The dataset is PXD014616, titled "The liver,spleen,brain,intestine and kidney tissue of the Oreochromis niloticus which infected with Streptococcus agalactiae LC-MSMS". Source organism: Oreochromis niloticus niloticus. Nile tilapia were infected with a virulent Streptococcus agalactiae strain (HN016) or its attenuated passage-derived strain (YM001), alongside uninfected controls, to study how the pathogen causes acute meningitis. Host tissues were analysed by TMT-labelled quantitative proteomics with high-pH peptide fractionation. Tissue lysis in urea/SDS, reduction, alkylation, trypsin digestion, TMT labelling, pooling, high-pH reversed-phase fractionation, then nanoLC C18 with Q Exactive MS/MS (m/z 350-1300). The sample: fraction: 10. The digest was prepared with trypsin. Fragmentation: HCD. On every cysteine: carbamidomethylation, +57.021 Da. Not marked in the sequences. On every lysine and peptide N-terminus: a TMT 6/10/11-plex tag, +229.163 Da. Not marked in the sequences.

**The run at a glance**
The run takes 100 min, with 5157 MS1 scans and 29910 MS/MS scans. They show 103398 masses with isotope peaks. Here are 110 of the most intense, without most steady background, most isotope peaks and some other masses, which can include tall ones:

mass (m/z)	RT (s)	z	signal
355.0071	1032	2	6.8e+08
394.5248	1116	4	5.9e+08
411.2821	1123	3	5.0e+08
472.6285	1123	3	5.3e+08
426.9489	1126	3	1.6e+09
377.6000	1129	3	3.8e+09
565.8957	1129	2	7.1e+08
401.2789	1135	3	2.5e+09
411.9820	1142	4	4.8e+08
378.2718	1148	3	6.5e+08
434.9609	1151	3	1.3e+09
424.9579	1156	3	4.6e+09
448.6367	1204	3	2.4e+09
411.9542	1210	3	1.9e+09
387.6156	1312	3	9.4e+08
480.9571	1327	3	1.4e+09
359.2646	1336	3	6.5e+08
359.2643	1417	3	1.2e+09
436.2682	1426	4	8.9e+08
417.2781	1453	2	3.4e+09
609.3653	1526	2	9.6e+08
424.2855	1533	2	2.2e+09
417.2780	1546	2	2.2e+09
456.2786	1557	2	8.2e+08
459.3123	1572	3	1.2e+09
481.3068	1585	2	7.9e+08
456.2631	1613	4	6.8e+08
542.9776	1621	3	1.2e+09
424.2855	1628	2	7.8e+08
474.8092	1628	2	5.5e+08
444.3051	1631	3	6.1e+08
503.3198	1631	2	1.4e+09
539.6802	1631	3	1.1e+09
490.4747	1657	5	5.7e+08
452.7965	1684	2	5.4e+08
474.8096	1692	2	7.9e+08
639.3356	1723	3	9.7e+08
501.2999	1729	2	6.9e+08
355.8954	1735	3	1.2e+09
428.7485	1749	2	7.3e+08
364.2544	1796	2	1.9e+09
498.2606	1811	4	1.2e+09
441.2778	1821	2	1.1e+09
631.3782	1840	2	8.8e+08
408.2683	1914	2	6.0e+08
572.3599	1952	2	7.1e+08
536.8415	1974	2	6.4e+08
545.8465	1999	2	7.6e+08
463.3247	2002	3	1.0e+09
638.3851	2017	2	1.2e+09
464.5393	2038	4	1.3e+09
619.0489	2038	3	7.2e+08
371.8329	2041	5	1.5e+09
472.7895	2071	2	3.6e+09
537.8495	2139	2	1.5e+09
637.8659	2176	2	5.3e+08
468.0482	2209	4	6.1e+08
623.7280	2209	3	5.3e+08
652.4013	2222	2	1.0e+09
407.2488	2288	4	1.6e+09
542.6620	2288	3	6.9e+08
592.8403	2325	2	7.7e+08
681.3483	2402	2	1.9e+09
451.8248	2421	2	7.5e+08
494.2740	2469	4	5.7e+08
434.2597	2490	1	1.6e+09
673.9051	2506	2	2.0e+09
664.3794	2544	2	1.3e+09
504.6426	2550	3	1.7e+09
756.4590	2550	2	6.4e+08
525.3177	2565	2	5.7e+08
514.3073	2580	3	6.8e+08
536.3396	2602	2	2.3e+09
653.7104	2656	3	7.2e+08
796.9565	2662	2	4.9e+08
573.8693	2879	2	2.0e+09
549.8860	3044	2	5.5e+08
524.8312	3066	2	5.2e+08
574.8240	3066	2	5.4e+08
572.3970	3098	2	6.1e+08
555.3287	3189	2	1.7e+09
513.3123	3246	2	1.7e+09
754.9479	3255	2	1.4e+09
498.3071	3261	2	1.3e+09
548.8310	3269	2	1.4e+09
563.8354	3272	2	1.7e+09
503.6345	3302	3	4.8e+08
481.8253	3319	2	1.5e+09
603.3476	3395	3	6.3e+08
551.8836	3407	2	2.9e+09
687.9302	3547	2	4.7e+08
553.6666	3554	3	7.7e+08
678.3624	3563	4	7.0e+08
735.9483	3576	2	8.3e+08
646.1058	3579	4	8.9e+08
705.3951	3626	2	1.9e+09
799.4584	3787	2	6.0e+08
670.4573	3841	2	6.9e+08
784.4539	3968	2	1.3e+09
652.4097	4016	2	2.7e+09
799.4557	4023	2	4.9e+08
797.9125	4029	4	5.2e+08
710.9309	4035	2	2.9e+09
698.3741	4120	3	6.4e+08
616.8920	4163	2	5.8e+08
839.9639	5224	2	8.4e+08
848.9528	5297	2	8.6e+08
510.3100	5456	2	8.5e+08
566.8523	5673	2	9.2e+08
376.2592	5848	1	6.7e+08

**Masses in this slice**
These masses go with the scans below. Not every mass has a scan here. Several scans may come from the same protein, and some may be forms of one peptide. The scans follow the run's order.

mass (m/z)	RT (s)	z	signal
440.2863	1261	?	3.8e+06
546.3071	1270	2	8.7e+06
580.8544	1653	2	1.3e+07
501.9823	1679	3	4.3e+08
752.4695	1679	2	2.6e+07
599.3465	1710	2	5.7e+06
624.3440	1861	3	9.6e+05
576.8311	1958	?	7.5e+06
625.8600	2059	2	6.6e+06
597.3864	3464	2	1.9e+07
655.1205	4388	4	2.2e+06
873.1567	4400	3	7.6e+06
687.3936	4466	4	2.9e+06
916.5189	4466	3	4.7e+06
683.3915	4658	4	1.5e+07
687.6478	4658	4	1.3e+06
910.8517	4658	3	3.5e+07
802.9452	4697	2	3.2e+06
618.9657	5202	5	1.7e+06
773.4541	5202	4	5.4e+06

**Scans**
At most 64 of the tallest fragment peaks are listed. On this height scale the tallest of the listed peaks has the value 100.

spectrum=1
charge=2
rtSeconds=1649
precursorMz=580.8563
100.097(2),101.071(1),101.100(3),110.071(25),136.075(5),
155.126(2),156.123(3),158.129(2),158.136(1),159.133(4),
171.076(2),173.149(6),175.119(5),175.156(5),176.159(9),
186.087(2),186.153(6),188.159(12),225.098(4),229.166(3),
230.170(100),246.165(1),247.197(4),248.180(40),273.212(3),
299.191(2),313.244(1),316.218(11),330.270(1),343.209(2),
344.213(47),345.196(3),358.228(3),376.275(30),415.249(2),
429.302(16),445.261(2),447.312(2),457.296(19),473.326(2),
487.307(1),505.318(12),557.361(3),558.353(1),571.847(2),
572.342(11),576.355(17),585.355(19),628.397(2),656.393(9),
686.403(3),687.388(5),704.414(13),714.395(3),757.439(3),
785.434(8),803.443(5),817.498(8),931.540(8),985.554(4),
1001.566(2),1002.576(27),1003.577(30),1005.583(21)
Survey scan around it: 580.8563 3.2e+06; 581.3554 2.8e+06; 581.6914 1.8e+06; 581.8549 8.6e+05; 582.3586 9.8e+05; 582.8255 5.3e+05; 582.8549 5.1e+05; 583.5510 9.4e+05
Matched peaks: Imm-Q = 101.071, whole tag = 230.170, y1 = 376.275, b2 = 415.249, y2-18 = 429.302, y2 = 447.312, a4 = 557.361, precursor-18^2+ = 571.847, precursor-17^2+ = 572.342, y3 = 576.355, b4 = 585.355, a5 = 686.403, b5 = 714.395, a6 = 757.439, b6 = 785.434
Top hit: GQLGEAK
ID confidence: 0.35
Next best: anything else - 0.65
From: Ral GTPase activating protein catalytic subunit alpha 1 (RALGAPA1, A0A669EUJ8), if the peptide is right

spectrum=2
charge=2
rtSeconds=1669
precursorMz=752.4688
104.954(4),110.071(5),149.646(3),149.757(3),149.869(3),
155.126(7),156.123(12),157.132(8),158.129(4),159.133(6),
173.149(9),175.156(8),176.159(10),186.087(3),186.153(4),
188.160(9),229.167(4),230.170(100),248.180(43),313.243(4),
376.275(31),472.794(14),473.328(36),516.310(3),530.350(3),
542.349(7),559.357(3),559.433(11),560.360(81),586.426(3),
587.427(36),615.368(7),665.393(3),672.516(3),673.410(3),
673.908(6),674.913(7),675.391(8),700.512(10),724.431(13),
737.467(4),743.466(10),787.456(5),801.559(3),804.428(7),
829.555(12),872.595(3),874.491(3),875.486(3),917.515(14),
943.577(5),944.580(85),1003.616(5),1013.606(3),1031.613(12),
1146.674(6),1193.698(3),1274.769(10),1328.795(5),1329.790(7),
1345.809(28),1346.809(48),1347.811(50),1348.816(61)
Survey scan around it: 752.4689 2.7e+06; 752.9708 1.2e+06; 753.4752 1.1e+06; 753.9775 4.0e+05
Matched peaks: whole tag = 230.170, y1 = 376.275, b4^2+ = 472.794, y2 = 473.328, b5^2+ = 516.310, y3-18 = 542.349, a1 = 559.433, y3 = 560.360, b1 = 587.427, a2 = 672.516, y4 = 675.391, b2 = 700.512, precursor-18^2+ = 743.466, a3 = 801.559, y5 = 804.428, b3 = 829.555, y6 = 917.515, b4 = 944.580, a5 = 1003.616, b5-18 = 1013.606, b5 = 1031.613
Top hit: KLEDSPK
ID confidence: 0.99
Next best: none found
From: Elongation factor 1-alpha (EF-1a, Q8UW60)

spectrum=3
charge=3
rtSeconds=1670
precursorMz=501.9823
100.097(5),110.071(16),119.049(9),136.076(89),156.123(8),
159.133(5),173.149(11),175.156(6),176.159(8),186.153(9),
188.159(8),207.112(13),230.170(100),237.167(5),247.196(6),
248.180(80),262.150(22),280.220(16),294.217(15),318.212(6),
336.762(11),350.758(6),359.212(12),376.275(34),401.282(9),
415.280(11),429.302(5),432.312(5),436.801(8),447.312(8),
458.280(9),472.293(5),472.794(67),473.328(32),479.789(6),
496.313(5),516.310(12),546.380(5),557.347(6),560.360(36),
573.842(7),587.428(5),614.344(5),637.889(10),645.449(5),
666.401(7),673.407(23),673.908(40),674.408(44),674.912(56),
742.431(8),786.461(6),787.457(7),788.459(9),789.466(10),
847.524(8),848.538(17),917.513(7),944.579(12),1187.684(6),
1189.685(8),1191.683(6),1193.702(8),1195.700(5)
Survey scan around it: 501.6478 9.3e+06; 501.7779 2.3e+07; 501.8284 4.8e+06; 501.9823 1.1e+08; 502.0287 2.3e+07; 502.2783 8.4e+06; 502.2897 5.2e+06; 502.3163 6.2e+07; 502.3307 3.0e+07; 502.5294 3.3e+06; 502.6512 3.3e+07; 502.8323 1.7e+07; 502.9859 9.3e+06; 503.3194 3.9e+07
The same neutral mass as scan 2, at another charge and at about the same time. The peaks in common include scan 2's b1, b4, b4^2+, b5^2+, y1, y2, y3 and y6.
Matched peaks: whole tag = 230.170, y2^2+ = 237.167, b1^2+ = 294.217, b2^2+ = 350.758, y1 = 376.275, b3^2+ = 415.280, b4^2+ = 472.794, y2 = 473.328, b5^2+ = 516.310, y3 = 560.360, b1 = 587.428, y6 = 917.513, b4 = 944.579
Top hit: KLEDSPK
ID confidence: 0.99
Next best: none found
From: Elongation factor 1-alpha (EF-1a, Q8UW60)

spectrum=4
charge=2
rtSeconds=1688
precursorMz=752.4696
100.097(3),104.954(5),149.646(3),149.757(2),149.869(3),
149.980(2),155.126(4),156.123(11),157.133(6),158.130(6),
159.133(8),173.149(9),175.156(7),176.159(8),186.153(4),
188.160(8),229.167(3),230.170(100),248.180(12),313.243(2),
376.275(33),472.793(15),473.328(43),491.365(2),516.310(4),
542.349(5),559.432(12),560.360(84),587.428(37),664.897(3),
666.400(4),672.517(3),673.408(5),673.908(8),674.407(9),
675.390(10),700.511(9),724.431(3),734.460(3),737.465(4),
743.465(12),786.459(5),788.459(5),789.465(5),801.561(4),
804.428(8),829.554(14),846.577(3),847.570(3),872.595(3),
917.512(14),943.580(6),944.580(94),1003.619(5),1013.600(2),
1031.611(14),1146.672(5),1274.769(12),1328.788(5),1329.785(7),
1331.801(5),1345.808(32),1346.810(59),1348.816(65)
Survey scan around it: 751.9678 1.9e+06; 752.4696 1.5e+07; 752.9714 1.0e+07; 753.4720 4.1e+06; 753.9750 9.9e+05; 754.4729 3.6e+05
The same neutral mass as scan 3, in a different charge state and at about the same time. The peaks in common include that scan's b1, b4, b4^2+, b5^2+, y1, y2, y3 and y6.
Matched peaks: whole tag = 230.170, y1 = 376.275, b4^2+ = 472.793, y2 = 473.328, b5^2+ = 516.310, y3-18 = 542.349, a1 = 559.432, y3 = 560.360, b1 = 587.428, a2 = 672.517, y4 = 675.390, b2 = 700.511, precursor-18^2+ = 743.465, a3 = 801.561, y5 = 804.428, b3 = 829.554, y6 = 917.512, b4 = 944.580, a5 = 1003.619, b5-18 = 1013.600, b5 = 1031.611
Top hit: KLEDSPK
ID confidence: 0.99
Next best: none found
From: Elongation factor 1-alpha (EF-1a, Q8UW60)

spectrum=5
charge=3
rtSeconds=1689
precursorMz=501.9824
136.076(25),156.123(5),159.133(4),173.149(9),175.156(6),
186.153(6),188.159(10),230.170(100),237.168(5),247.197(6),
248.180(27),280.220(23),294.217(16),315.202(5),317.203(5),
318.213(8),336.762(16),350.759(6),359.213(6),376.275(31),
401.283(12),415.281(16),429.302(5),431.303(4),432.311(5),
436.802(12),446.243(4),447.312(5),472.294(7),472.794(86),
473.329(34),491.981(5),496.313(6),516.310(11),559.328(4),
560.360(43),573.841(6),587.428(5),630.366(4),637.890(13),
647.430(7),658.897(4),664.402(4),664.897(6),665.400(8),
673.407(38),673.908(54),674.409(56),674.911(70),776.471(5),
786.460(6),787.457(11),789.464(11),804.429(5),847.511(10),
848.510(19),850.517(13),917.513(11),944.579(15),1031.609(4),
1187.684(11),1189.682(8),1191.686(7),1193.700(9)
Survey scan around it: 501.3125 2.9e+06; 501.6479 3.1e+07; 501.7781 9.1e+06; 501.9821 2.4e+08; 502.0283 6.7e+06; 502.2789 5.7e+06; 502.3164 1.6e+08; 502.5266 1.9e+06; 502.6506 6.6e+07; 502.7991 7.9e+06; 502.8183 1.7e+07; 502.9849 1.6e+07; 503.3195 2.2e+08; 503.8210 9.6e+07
Same precursor as scan 3 and at about the same time. Recurring here: that scan's b4, b4^2+, b5^2+, y1, y2, y2^2+, y3 and y6.
Matched peaks: whole tag = 230.170, y2^2+ = 237.168, b1^2+ = 294.217, b2^2+ = 350.759, y1 = 376.275, b3^2+ = 415.281, b4^2+ = 472.794, y2 = 473.329, b5^2+ = 516.310, y3 = 560.360, b1 = 587.428, y5 = 804.429, y6 = 917.513, b4 = 944.579, b5 = 1031.609
Top hit: KLEDSPK
ID confidence: 0.99
Next best: none found
From: Elongation factor 1-alpha (EF-1a, Q8UW60)

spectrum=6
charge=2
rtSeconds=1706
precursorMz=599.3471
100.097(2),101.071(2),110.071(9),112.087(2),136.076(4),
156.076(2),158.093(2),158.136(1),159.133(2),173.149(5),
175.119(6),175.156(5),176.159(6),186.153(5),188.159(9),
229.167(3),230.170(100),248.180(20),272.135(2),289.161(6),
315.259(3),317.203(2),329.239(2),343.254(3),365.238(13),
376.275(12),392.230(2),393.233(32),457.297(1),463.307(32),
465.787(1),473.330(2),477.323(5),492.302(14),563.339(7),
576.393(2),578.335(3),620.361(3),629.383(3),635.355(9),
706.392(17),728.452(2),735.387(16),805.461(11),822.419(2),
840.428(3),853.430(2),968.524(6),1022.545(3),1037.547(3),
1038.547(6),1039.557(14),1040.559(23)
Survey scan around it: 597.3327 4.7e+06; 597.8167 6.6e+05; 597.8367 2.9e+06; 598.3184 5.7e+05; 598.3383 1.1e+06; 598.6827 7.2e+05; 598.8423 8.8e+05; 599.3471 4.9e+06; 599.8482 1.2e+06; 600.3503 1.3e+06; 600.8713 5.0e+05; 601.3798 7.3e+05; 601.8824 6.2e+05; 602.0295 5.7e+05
Matched peaks: Imm-Y = 136.076, whole tag = 230.170, a1 = 365.238, y1 = 376.275, b1 = 393.233, y2 = 463.307, b2 = 492.302, b3 = 563.339, y3 = 578.335, b4 = 620.361, y4 = 635.355, y5 = 706.392, b5 = 735.387, y6 = 805.461, b6 = 822.419
Top hit: YVAGDSK
ID confidence: 0.99
Next best: none found
From: Elongation factor 1-alpha (EF-1a, Q8UW60)

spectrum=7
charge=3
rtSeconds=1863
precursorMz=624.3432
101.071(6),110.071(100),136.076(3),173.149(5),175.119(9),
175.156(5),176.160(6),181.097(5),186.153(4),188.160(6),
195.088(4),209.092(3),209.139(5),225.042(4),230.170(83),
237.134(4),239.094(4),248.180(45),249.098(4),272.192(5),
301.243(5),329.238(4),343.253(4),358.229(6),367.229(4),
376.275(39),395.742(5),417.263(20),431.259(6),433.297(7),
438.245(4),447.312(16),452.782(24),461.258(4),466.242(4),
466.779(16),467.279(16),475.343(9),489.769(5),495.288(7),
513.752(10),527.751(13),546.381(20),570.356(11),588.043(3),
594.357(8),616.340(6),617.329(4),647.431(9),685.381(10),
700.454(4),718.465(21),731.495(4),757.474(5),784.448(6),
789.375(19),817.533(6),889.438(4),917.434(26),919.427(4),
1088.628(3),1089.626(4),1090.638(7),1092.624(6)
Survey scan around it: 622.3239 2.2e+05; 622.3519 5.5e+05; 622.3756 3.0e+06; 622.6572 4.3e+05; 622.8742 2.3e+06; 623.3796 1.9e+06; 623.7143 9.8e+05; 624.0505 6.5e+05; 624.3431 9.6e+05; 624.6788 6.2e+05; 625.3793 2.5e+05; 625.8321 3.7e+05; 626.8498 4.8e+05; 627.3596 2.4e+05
Matched peaks: Imm-Q = 101.071, Imm-H = 110.071, whole tag = 230.170, b1 = 358.229, y1 = 376.275, y2 = 447.312, b8^2+ = 527.751, y3 = 546.381, b4 = 617.329, y4 = 647.431, y5-18 = 700.454, y5 = 718.465, b6 = 789.375, y6 = 817.533, a7 = 889.438, b7 = 917.434
Top hit: QMGAGDQHVATVAK
ID confidence: 0.99
Next best: none found
From: GTPase IMAP family member 4 (LOC102076869, I3JS96)

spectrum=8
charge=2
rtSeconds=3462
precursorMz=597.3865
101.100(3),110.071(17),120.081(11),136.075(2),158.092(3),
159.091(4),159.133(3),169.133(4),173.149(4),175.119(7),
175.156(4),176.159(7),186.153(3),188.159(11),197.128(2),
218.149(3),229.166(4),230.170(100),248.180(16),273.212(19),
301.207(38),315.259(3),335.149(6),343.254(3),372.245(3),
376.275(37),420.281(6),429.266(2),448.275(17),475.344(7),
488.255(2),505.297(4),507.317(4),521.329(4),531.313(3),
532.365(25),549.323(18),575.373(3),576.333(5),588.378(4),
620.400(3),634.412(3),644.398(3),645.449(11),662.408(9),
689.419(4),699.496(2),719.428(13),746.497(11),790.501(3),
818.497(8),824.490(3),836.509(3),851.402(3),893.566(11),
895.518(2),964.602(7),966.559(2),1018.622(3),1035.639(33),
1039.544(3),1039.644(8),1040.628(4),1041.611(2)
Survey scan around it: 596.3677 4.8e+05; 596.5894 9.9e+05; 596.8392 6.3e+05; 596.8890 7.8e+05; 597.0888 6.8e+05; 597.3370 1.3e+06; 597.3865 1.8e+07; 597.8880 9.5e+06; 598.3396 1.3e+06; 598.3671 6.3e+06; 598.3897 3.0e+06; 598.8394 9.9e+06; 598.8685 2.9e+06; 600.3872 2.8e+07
Matched peaks: Imm-F = 120.081, whole tag = 230.170, a1 = 273.212, b1 = 301.207, y1 = 376.275, a2 = 420.281, b2 = 448.275, y2 = 475.344, a3 = 521.329, b3-18 = 531.313, y3 = 532.365, b3 = 549.323, precursor-18^2+ = 588.378, a4 = 634.412, b4-18 = 644.398, y4 = 645.449, b4 = 662.408, b5 = 719.428, y5 = 746.497, a6 = 790.501, b6 = 818.497, y6 = 893.566
Top hit: AFTLGVK
ID confidence: 0.99
Next best: none found
From: Elongation factor 1-alpha (EF-1a, Q8UW60)

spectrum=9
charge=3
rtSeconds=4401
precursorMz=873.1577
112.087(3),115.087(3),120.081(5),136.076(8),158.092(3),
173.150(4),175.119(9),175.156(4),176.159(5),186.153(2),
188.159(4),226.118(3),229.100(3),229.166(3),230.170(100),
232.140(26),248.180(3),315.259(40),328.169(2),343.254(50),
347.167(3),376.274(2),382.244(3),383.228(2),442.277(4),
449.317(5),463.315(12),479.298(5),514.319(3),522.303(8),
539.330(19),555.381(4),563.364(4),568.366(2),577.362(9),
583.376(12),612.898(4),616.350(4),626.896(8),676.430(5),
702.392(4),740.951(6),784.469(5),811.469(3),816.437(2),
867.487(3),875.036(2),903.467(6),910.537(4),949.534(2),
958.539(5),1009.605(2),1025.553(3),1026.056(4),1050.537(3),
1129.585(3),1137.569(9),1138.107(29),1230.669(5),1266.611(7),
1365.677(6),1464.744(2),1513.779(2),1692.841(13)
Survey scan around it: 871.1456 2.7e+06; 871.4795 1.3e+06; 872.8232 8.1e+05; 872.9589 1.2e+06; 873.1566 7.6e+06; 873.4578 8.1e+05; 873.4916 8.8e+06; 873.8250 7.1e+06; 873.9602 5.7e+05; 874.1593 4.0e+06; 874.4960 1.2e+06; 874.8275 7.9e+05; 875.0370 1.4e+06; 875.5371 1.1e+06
Matched peaks: Imm-R-17 = 112.087, Imm-F = 120.081, Imm-Y = 136.076, y1-17 = 158.092, y1 = 175.119, internal-PQ = 226.118, internal-PM = 229.100, whole tag = 230.170, y2 = 232.140, a1 = 315.259, internal-PMV = 328.169, b1 = 343.254, y4 = 442.277, b4^2+ = 463.315, y5-17 = 522.303, y5 = 539.330, b3 = 568.366, b6^2+ = 577.362, internal-PQK = 583.376, b7^2+ = 626.896, b8^2+ = 676.430, y6 = 702.392, b9^2+ = 740.951, b10^2+ = 784.469, internal-PQKPM = 811.469, y7 = 816.437, precursor-17^3+ = 867.487, y8 = 903.467, internal-PQKPMV = 910.537, b13-18^2+ = 949.534, b13^2+ = 958.539, y16^2+ = 1025.553, y16^2+ isotope = 1026.056, y9 = 1050.537, y18-17^2+ = 1129.585, y10 = 1137.569, y18^2+ = 1138.107, y11 = 1266.611, y12 = 1365.677, y13 = 1464.744, y15 = 1692.841
Top hit: IPQKPMVVESFSNYPPLGR
ID confidence: 0.99
Next best: none found
From: Elongation factor 1-alpha (EF-1a, Q8UW60)

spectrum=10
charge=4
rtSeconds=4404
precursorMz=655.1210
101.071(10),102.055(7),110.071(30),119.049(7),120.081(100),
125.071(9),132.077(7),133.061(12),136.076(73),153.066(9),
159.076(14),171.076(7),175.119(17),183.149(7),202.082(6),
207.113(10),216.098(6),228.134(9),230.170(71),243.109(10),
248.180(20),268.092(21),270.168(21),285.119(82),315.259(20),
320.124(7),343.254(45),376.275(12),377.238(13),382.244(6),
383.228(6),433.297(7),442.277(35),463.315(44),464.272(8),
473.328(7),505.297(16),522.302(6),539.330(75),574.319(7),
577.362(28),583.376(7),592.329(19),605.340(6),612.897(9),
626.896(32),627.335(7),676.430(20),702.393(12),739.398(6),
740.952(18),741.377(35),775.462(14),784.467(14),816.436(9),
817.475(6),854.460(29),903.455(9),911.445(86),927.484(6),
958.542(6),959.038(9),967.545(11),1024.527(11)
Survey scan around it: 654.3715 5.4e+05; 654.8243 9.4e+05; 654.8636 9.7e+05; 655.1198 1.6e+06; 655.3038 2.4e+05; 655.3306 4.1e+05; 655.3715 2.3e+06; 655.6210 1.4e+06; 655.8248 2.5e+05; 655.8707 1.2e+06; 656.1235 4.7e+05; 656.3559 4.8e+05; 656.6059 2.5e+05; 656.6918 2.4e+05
The same neutral mass as scan 9, in a different charge state and at about the same time. The peaks in common include scan 9's b9^2+, b10^2+, b13^2+, y1, y4, y5, y6 and y7.
Matched peaks: Imm-Q = 101.071, Imm-E = 102.055, Imm-F = 120.081, Imm-Y = 136.076, y1 = 175.119, internal-SN = 202.082, whole tag = 230.170, y5^2+ = 270.168, a1 = 315.259, b1 = 343.254, y4 = 442.277, b4^2+ = 463.315, y5-17 = 522.302, y5 = 539.330, b6^2+ = 577.362, internal-PQK = 583.376, b7^2+ = 626.896, b8^2+ = 676.430, y6 = 702.393, b9^2+ = 740.952, b10-18^2+ = 775.462, b10^2+ = 784.467, y7 = 816.436, b13^2+ = 958.542, b13^2+ isotope = 959.038
Top hit: IPQKPMVVESFSNYPPLGR
ID confidence: 0.99
Next best: none found
From: Elongation factor 1-alpha (EF-1a, Q8UW60)

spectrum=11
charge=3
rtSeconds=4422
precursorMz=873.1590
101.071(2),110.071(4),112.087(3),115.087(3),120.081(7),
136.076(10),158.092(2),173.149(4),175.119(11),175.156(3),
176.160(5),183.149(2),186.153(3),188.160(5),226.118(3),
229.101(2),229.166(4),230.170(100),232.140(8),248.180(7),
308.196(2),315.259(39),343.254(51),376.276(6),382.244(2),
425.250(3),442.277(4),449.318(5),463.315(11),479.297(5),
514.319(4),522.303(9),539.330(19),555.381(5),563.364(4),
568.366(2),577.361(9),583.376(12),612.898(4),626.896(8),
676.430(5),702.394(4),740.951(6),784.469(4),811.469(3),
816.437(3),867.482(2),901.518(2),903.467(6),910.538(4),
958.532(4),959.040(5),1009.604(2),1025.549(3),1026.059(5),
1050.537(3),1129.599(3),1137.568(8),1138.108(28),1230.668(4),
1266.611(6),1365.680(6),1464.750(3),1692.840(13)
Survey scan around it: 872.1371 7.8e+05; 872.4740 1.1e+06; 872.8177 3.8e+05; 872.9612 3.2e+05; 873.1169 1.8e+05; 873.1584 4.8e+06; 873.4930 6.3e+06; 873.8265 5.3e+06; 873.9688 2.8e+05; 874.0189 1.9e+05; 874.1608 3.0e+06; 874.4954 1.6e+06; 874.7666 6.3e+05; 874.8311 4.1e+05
Same neutral mass as scan 10, at another charge and at about the same time. Shared peaks include that scan's b9^2+, b10^2+, b13^2+, y1, y4, y5, y6 and y7.
Matched peaks: Imm-Q = 101.071, Imm-R-17 = 112.087, Imm-F = 120.081, Imm-Y = 136.076, y1-17 = 158.092, y1 = 175.119, internal-PQ = 226.118, internal-PM = 229.101, whole tag = 230.170, y2 = 232.140, internal-PPL = 308.196, a1 = 315.259, b1 = 343.254, y4-17 = 425.250, y4 = 442.277, b4^2+ = 463.315, y5-17 = 522.303, y5 = 539.330, b3 = 568.366, b6^2+ = 577.361, internal-PQK = 583.376, b7^2+ = 626.896, b8^2+ = 676.430, y6 = 702.394, b9^2+ = 740.951, b10^2+ = 784.469, internal-PQKPM = 811.469, y7 = 816.437, precursor-17^3+ = 867.482, b12^2+ = 901.518, y8 = 903.467, internal-PQKPMV = 910.538, b13^2+ = 958.532, b13^2+ isotope = 959.040, y16^2+ = 1025.549, y16^2+ isotope = 1026.059, y9 = 1050.537, y18-17^2+ = 1129.599, y10 = 1137.568, y18^2+ = 1138.108, y11 = 1266.611, y12 = 1365.680, y13 = 1464.750, y15 = 1692.840
Top hit: IPQKPMVVESFSNYPPLGR
ID confidence: 0.99
Next best: none found
From: Elongation factor 1-alpha (EF-1a, Q8UW60)

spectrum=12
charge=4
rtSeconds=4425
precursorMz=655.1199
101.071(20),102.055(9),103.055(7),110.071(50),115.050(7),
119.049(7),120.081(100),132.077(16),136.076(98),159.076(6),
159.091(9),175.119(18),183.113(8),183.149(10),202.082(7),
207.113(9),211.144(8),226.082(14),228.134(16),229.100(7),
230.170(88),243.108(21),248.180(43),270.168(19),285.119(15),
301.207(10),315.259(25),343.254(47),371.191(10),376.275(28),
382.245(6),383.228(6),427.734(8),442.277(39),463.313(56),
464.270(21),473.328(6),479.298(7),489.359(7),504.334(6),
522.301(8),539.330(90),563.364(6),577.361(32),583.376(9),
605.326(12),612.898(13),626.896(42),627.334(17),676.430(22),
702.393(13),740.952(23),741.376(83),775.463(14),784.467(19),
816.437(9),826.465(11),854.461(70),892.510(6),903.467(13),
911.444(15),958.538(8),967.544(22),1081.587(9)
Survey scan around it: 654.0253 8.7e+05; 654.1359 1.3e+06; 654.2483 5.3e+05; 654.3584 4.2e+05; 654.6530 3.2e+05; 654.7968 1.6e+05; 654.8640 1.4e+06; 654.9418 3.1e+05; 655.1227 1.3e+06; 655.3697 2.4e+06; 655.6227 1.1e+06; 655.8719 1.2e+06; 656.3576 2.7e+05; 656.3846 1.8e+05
The same neutral mass as scan 9, at another charge and at about the same time. Recurring here: scan 9's b10^2+, b13^2+, y1, y4, y5, y6, y7 and y8.
Matched peaks: Imm-Q = 101.071, Imm-E = 102.055, Imm-F = 120.081, Imm-Y = 136.076, y1 = 175.119, internal-PL-28 = 183.149, internal-SN = 202.082, internal-PL = 211.144, internal-PM = 229.100, whole tag = 230.170, y5^2+ = 270.168, a1 = 315.259, b1 = 343.254, y4 = 442.277, b4^2+ = 463.313, y5-17 = 522.301, y5 = 539.330, b6^2+ = 577.361, internal-PQK = 583.376, b7^2+ = 626.896, b8^2+ = 676.430, y6 = 702.393, b9^2+ = 740.952, b10-18^2+ = 775.463, b10^2+ = 784.467, y7 = 816.437, b12-18^2+ = 892.510, y8 = 903.467, b13^2+ = 958.538
Top hit: IPQKPMVVESFSNYPPLGR
ID confidence: 0.99
Next best: none found
From: Elongation factor 1-alpha (EF-1a, Q8UW60)

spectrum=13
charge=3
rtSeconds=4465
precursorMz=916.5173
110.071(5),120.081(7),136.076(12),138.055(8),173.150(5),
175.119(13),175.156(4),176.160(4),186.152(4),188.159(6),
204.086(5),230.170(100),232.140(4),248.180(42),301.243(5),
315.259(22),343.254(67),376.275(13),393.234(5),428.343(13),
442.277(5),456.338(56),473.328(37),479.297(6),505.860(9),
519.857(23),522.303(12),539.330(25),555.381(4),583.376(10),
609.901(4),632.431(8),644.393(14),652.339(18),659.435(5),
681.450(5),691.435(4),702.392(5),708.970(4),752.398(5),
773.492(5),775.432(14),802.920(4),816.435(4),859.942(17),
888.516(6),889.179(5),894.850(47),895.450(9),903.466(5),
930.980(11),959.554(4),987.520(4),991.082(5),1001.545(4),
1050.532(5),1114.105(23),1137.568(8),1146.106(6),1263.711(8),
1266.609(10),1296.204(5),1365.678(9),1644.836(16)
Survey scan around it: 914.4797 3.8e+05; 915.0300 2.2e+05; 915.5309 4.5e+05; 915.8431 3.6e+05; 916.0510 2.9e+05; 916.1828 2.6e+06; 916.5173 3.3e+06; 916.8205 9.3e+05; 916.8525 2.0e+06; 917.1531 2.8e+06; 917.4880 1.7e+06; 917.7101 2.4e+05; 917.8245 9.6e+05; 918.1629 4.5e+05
Matched peaks: Imm-F = 120.081, Imm-Y = 136.076, y1 = 175.119, whole tag = 230.170, y2 = 232.140, a1 = 315.259, b1 = 343.254, a2 = 428.343, y4 = 442.277, b2 = 456.338, b5^2+ = 519.857, y5-17 = 522.303, y5 = 539.330, internal-PQK = 583.376, b4 = 681.450, b8^2+ = 691.435, y6 = 702.392, y7 = 816.435, precursor-64^3+ = 894.850, y8 = 903.466, y9 = 1050.532, y18-64^2+ = 1114.105, y10 = 1137.568, y18^2+ = 1146.106, y11 = 1266.609, y12 = 1365.678, y15-64 = 1644.836
Top hit: LIPQKPM[Oxidation]VVESFSNYPPLGR as its M+1 isotope
ID confidence: 0.90
Next best: LIPQKP[Oxidation]MVVESFSNYPPLGR as its M+1 isotope - 0.05
From: Elongation factor 1-alpha (EF-1a, Q8UW60)

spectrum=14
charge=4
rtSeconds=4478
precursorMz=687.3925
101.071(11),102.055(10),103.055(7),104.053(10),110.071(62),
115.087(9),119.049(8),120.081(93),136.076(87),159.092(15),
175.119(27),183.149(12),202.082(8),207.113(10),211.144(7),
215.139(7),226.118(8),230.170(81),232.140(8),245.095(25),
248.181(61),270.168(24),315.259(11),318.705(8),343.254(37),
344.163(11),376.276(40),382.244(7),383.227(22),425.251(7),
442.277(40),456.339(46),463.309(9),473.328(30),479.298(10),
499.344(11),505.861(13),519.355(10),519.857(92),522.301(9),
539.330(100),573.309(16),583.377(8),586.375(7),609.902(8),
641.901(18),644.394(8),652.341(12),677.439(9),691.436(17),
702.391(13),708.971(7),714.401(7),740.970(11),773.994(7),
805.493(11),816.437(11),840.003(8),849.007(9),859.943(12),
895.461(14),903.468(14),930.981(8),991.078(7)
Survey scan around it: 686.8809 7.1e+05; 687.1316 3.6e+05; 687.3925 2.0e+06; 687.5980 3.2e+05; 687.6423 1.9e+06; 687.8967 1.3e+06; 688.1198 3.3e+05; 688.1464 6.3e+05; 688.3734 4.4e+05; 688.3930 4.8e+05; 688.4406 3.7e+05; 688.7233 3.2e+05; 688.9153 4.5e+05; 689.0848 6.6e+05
Compared with scan 11, this peptide measures about 129.09 Da heavier. Recurring here: that scan's b1, y1, y2, y4, y5, y6, y7 and y8. Moved by the same mass, divided by the ion's charge: scan 11's b6^2+ to 641.901 (b7^2+ here), b7^2+ to 691.436 (b8^2+ here), b8^2+ to 740.970 (b9^2+ here), b9^2+ to 805.493 (b10^2+ here), b10^2+ to 849.007 (b11^2+ here).
Matched peaks: Imm-Q = 101.071, Imm-E = 102.055, Imm-M = 104.053, Imm-F = 120.081, Imm-Y = 136.076, y1 = 175.119, internal-IP-28 = 183.149, internal-SN = 202.082, internal-IP = 211.144, internal-PQ = 226.118, whole tag = 230.170, y2 = 232.140, internal-PM[Oxidation] = 245.095, y5^2+ = 270.168, a1 = 315.259, b1 = 343.254, internal-PM[Oxidation]V = 344.163, y4-17 = 425.251, y4 = 442.277, b2 = 456.339, b5^2+ = 519.857, y5-17 = 522.301, y5 = 539.330, internal-PQK = 583.377, b7^2+ = 641.901, b8^2+ = 691.436, y6 = 702.391, b9^2+ = 740.970, b10^2+ = 805.493, y7 = 816.437, b11-18^2+ = 840.003, b11^2+ = 849.007, y8 = 903.468
Top hit: LIPQKPM[Oxidation]VVESFSNYPPLGR
ID confidence: 0.99
Next best: none found
From: Elongation factor 1-alpha (EF-1a, Q8UW60)

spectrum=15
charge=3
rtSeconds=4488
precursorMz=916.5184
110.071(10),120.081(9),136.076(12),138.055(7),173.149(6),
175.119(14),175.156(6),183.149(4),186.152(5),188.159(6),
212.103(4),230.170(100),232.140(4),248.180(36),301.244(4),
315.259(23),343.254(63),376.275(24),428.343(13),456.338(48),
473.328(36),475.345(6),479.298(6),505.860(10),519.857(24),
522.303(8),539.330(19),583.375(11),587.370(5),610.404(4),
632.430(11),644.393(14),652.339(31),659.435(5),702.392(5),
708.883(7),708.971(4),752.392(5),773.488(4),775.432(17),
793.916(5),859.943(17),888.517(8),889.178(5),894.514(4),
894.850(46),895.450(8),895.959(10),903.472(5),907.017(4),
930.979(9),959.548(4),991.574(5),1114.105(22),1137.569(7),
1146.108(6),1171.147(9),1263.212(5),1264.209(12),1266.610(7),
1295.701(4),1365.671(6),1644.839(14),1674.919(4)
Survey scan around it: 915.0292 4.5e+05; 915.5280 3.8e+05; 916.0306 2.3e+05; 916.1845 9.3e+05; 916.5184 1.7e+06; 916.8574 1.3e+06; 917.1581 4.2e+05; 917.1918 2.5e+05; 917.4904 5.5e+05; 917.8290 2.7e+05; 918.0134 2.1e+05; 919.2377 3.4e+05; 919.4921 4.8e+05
Matched peaks: Imm-F = 120.081, Imm-Y = 136.076, y1 = 175.119, whole tag = 230.170, y2 = 232.140, a1 = 315.259, b1 = 343.254, a2 = 428.343, b2 = 456.338, b5^2+ = 519.857, y5-17 = 522.303, y5 = 539.330, internal-PQK = 583.375, y6 = 702.392, precursor-64^3+ = 894.850, y8 = 903.472, y18-64^2+ = 1114.105, y10 = 1137.569, y18^2+ = 1146.108, y11 = 1266.610, y12 = 1365.671, y15-64 = 1644.839
Top hit: LIPQKPM[Oxidation]VVESFSNYPPLGR as its M+1 isotope
ID confidence: 0.85
Next best: LIPQKP[Oxidation]MVVESFSNYPPLGR as its M+1 isotope - 0.10
From: Elongation factor 1-alpha (EF-1a, Q8UW60)

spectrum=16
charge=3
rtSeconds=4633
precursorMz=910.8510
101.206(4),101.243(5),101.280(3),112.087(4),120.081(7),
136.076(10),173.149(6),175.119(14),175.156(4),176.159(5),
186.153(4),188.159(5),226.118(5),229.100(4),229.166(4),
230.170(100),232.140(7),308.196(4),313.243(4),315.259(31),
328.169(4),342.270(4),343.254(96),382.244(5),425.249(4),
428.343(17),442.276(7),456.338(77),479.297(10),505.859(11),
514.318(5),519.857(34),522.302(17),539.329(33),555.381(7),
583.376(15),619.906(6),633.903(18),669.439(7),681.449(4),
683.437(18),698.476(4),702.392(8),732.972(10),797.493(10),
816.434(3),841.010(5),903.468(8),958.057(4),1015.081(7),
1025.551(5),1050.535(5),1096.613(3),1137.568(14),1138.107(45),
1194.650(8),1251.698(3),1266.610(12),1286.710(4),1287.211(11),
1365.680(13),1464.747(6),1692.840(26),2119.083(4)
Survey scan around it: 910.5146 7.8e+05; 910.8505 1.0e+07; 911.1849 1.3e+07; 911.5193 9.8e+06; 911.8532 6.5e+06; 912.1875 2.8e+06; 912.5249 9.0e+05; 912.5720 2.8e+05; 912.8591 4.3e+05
Against scan 14, this peptide measures about 16.01 Da lighter. Shared peaks include that scan's b5^2+, y1, y2, y4, y5, y6, y7 and y8. Moved by the same mass, divided by the ion's charge: scan 14's b7^2+ to 633.903, b8^2+ to 683.437, b9^2+ to 732.972, b10^2+ to 797.493, b11^2+ to 841.010.
Matched peaks: Imm-R-17 = 112.087, Imm-F = 120.081, Imm-Y = 136.076, y1 = 175.119, internal-PQ = 226.118, internal-PM = 229.100, whole tag = 230.170, y2 = 232.140, internal-PPL = 308.196, a1 = 315.259, internal-PMV = 328.169, b1 = 343.254, y4-17 = 425.249, a2 = 428.343, y4 = 442.276, b2 = 456.338, b5^2+ = 519.857, y5-17 = 522.302, y5 = 539.329, internal-PQK = 583.376, b7^2+ = 633.903, b4 = 681.449, b8^2+ = 683.437, y6 = 702.392, b9^2+ = 732.972, b10^2+ = 797.493, y7 = 816.434, b11^2+ = 841.010, y8 = 903.468, b13^2+ = 958.057, b14^2+ = 1015.081, y16^2+ = 1025.551, y9 = 1050.535, b15^2+ = 1096.613, y10 = 1137.568, y18^2+ = 1138.107, y19^2+ = 1194.650, y11 = 1266.610, y12 = 1365.680, y13 = 1464.747, y15 = 1692.840
Top hit: LIPQKPMVVESFSNYPPLGR
ID confidence: 0.99
Next best: none found
From: Elongation factor 1-alpha (EF-1a, Q8UW60)

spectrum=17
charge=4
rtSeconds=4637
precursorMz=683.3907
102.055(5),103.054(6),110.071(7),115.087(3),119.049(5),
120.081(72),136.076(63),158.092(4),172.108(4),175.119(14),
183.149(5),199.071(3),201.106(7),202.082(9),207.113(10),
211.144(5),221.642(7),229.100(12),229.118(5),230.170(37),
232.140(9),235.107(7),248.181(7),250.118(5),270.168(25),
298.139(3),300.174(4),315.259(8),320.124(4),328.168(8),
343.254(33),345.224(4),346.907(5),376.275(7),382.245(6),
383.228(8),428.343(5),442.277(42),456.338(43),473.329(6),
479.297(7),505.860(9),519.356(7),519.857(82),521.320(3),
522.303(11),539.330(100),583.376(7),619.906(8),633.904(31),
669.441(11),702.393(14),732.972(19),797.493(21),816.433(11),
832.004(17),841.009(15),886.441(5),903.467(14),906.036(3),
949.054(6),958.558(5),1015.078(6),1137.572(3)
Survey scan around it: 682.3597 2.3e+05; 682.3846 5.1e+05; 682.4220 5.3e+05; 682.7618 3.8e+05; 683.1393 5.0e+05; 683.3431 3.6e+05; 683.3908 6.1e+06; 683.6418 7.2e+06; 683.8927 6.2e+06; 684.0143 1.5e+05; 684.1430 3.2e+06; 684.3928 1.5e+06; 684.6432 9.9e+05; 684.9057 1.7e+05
The same neutral mass as scan 16, in a different charge state and at about the same time. Recurring here: that scan's y1, y2, y4, y5, y6, y7, y8 and y10.
Matched peaks: Imm-E = 102.055, Imm-F = 120.081, Imm-Y = 136.076, y1-17 = 158.092, y1 = 175.119, internal-IP-28 = 183.149, internal-PM-28 = 201.106, internal-SN = 202.082, internal-SF-28 = 207.113, internal-IP = 211.144, y4^2+ = 221.642, internal-PM = 229.100, internal-VE = 229.118, whole tag = 230.170, y2 = 232.140, internal-SF = 235.107, y5^2+ = 270.168, a1 = 315.259, internal-PMV = 328.168, b1 = 343.254, y3 = 345.224, a2 = 428.343, y4 = 442.277, b2 = 456.338, b5^2+ = 519.857, y5-17 = 522.303, y5 = 539.330, internal-PQK = 583.376, b7^2+ = 633.904, y6 = 702.393, b9^2+ = 732.972, b10^2+ = 797.493, y7 = 816.433, b11-18^2+ = 832.004, b11^2+ = 841.009, y8-17 = 886.441, y8 = 903.467, b12-17^2+ = 906.036, b13-18^2+ = 949.054, b14^2+ = 1015.078, y10 = 1137.572
Top hit: LIPQKPMVVESFSNYPPLGR
ID confidence: 0.99
Next best: none found
From: Elongation factor 1-alpha (EF-1a, Q8UW60)

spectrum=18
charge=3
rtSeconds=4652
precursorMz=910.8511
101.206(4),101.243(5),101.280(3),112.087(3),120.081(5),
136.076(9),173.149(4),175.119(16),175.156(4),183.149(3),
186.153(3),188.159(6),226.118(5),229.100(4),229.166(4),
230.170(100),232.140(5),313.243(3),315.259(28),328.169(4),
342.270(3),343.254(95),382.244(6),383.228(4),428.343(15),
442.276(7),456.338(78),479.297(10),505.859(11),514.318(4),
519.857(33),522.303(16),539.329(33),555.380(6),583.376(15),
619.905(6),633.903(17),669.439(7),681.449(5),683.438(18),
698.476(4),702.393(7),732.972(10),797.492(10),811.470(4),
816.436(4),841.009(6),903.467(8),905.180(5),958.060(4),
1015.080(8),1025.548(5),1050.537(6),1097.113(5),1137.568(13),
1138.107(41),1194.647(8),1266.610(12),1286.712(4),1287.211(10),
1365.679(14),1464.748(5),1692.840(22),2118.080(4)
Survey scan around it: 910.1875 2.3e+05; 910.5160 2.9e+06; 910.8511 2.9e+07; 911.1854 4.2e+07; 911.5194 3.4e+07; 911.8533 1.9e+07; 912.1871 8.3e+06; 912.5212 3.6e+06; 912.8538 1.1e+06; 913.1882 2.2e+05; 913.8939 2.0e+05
The same precursor as scan 16 and at about the same time. Recurring here: that scan's y10, y11, y12, y13, y15, y16^2+, y18^2+ and y19^2+.
Matched peaks: Imm-R-17 = 112.087, Imm-F = 120.081, Imm-Y = 136.076, y1 = 175.119, internal-PQ = 226.118, internal-PM = 229.100, whole tag = 230.170, y2 = 232.140, a1 = 315.259, internal-PMV = 328.169, b1 = 343.254, a2 = 428.343, y4 = 442.276, b2 = 456.338, b5^2+ = 519.857, y5-17 = 522.303, y5 = 539.329, internal-PQK = 583.376, b7^2+ = 633.903, b4 = 681.449, b8^2+ = 683.438, y6 = 702.393, b9^2+ = 732.972, b10^2+ = 797.492, internal-PQKPM = 811.470, y7 = 816.436, b11^2+ = 841.009, y8 = 903.467, precursor-17^3+ = 905.180, b13^2+ = 958.060, b14^2+ = 1015.080, y16^2+ = 1025.548, y9 = 1050.537, y10 = 1137.568, y18^2+ = 1138.107, y19^2+ = 1194.647, y11 = 1266.610, y12 = 1365.679, y13 = 1464.748, y15 = 1692.840
Top hit: LIPQKPMVVESFSNYPPLGR
ID confidence: 0.99
Next best: none found
From: Elongation factor 1-alpha (EF-1a, Q8UW60)

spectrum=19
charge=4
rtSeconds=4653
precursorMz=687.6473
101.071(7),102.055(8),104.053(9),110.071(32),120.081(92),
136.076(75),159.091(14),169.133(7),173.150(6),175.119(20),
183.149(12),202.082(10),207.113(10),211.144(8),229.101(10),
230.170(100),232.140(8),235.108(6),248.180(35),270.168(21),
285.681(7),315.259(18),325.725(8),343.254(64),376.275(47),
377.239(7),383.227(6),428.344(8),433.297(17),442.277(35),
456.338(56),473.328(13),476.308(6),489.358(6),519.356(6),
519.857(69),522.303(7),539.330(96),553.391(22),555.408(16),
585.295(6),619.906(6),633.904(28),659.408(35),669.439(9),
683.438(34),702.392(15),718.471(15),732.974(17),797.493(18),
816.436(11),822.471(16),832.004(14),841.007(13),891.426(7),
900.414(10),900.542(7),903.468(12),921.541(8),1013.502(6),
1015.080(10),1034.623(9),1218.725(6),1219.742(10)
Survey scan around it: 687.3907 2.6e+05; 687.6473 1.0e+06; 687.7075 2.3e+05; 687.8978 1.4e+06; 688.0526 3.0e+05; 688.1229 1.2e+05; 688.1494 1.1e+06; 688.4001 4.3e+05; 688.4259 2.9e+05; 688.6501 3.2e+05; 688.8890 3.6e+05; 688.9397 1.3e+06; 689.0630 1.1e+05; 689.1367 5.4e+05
Matched peaks: Imm-Q = 101.071, Imm-E = 102.055, Imm-M = 104.053, Imm-F = 120.081, Imm-Y = 136.076, y1 = 175.119, internal-IP-28 = 183.149, internal-SN = 202.082, internal-SF-28 = 207.113, internal-IP = 211.144, whole tag = 230.170, y2 = 232.140, internal-SF = 235.108, y5^2+ = 270.168, a1 = 315.259, b1 = 343.254, a2 = 428.344, y4 = 442.277, b2 = 456.338, b5^2+ = 519.857, y5-17 = 522.303, y5 = 539.330, b3 = 553.391, y6 = 702.392, y7 = 816.436, y8 = 903.468
Top hit: LIPQKPM[Oxidation]VVESFSNYPPLGR as its M+1 isotope
ID confidence: 0.70
Next best: LIPQKP[Oxidation]MVVESFSNYPPLGR as its M+1 isotope - 0.20
From: Elongation factor 1-alpha (EF-1a, Q8UW60)

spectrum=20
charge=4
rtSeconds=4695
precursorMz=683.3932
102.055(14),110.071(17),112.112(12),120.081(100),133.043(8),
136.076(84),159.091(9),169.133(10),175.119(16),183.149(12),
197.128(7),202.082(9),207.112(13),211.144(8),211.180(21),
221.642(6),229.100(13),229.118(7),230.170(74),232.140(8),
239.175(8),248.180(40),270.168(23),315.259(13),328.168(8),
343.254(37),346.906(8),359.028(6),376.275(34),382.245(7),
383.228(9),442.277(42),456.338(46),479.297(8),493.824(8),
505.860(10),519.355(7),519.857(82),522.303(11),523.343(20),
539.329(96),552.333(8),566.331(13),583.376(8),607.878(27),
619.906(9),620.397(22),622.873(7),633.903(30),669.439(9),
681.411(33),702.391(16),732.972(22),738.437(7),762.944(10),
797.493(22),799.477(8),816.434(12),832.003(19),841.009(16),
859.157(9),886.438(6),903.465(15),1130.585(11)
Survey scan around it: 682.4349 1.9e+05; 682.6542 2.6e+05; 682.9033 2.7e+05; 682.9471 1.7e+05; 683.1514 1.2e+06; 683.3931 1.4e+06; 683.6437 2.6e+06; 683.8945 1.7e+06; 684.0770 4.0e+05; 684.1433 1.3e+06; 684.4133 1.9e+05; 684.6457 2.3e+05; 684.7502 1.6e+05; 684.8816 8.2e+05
Same precursor as scan 17. The peaks in common include that scan's y2, y4, y4^2+, y5, y5^2+, y6, y7 and y8.
Matched peaks: Imm-E = 102.055, Imm-F = 120.081, Imm-Y = 136.076, y1 = 175.119, internal-IP-28 = 183.149, internal-SN = 202.082, internal-IP = 211.144, y4^2+ = 221.642, internal-PM = 229.100, internal-VE = 229.118, whole tag = 230.170, y2 = 232.140, y5^2+ = 270.168, a1 = 315.259, internal-PMV = 328.168, b1 = 343.254, y4 = 442.277, b2 = 456.338, b5^2+ = 519.857, y5-17 = 522.303, y5 = 539.329, internal-PQK = 583.376, b7^2+ = 633.903, y6 = 702.391, b9^2+ = 732.972, b10^2+ = 797.493, y7 = 816.434, b11-18^2+ = 832.003, b11^2+ = 841.009, y8-17 = 886.438, y8 = 903.465
Top hit: LIPQKPMVVESFSNYPPLGR
ID confidence: 0.99
Next best: none found
From: Elongation factor 1-alpha (EF-1a, Q8UW60)

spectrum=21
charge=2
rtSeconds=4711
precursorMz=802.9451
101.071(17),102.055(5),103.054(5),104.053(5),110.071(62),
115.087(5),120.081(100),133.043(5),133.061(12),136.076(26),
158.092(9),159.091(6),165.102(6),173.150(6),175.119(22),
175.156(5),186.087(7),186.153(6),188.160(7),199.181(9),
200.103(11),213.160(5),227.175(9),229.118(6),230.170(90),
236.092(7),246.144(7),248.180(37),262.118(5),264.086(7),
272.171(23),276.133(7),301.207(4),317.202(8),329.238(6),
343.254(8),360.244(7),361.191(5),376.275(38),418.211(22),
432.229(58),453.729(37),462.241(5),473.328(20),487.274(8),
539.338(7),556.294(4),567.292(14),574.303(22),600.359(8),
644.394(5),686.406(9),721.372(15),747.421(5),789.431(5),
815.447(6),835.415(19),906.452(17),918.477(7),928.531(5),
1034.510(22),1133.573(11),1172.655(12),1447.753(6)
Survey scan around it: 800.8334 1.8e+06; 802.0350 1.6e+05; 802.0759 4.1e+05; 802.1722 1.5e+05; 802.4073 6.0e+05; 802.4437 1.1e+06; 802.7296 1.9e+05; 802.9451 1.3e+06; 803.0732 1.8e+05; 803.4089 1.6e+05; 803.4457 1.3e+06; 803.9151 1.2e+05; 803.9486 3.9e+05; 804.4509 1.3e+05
Matched peaks: Imm-Q = 101.071, Imm-E = 102.055, Imm-F = 120.081, y1 = 133.061, y2-17 = 229.118, whole tag = 230.170, y2 = 246.144, b3 = 487.274, b4-18 = 556.294, b4 = 574.303, b5 = 721.372, b6 = 835.415, b7 = 906.452, b8 = 1034.510, b9 = 1133.573
Top hit: GAESFNAQVIILN
ID confidence: 0.99
Next best: none found
From: Elongation factor 1-alpha (EF-1a, Q8UW60)

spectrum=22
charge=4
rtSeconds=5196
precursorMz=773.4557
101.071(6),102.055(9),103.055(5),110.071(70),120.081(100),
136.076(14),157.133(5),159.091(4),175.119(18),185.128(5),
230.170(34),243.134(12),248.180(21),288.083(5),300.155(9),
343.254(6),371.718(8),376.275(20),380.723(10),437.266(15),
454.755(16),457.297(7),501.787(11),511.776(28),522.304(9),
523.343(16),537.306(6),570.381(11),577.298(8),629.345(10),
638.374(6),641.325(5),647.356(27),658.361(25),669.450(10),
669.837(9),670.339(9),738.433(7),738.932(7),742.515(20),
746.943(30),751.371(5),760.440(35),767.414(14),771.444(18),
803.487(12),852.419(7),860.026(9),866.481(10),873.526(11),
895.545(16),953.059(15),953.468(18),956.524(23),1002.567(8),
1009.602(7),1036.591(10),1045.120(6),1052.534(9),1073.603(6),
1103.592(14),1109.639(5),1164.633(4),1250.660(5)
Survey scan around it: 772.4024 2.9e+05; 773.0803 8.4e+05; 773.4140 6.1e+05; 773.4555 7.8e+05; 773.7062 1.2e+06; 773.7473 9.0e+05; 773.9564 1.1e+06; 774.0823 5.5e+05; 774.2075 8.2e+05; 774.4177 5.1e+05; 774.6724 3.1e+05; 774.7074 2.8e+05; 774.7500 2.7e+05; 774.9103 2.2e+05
Matched peaks: Imm-E = 102.055, y1 = 175.119, whole tag = 230.170, internal-ALD = 300.155, b5-18 = 629.345, b5 = 647.356, y11-17^2+ = 738.433, y11-17^2+ isotope = 738.932, y4 = 742.515, y11^2+ = 746.943, b6 = 760.440, y12^2+ = 803.487, y13^2+ = 860.026, b7 = 873.526, y14^2+ = 895.545, y15^2+ = 953.059, b8 = 1002.567, y16^2+ = 1009.602, y17^2+ = 1045.120, b9 = 1073.603, y18^2+ = 1109.639
Top hit: ASGTTLLEALDAILPPSRPTDKPLR
ID confidence: 0.99
Next best: none found
From: Elongation factor 1-alpha (EF-1a, Q8UW60)

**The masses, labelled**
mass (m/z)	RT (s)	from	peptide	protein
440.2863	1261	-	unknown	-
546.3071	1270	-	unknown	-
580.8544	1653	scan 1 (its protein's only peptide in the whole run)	GQLGEAK (only a guess)	RALGAPA1, if the peptide is right (rests on one peptide)
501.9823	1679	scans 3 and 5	KLEDSPK	EF-1a
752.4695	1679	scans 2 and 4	KLEDSPK	EF-1a
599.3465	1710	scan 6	YVAGDSK	EF-1a
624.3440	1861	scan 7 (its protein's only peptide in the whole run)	QMGAGDQHVATVAK	GTPase IMAP family member 4 (I3JS96) (rests on one peptide)
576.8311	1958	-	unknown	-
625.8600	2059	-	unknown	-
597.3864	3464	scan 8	AFTLGVK	EF-1a
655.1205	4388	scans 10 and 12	IPQKPMVVESFSNYPPLGR	EF-1a
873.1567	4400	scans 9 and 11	IPQKPMVVESFSNYPPLGR	EF-1a
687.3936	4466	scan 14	LIPQKPM[Oxidation]VVESFSNYPPLGR	EF-1a
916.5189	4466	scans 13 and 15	LIPQKPM[Oxidation]VVESFSNYPPLGR as its M+1 isotope (site uncertain)	EF-1a
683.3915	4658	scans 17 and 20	LIPQKPMVVESFSNYPPLGR	EF-1a
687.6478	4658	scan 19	LIPQKPM[Oxidation]VVESFSNYPPLGR as its M+1 isotope (site uncertain)	EF-1a
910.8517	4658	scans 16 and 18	LIPQKPMVVESFSNYPPLGR	EF-1a
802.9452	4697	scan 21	GAESFNAQVIILN	EF-1a
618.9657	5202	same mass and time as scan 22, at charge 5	ASGTTLLEALDAILPPSRPTDKPLR	EF-1a
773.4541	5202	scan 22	ASGTTLLEALDAILPPSRPTDKPLR	EF-1a

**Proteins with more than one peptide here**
- Scans 2, 3, 4, 5, 6, 8, 9, 10, 11, 12, 13, 14, 15, 16, 17, 18, 19, 20, 21 and 22: 7 peptides of Elongation factor 1-alpha (EF-1a, Q8UW60). These scans cover residues 140-146, 223-247, 324-330, 336-348, 386-392 and 404-423 of its 462 residues.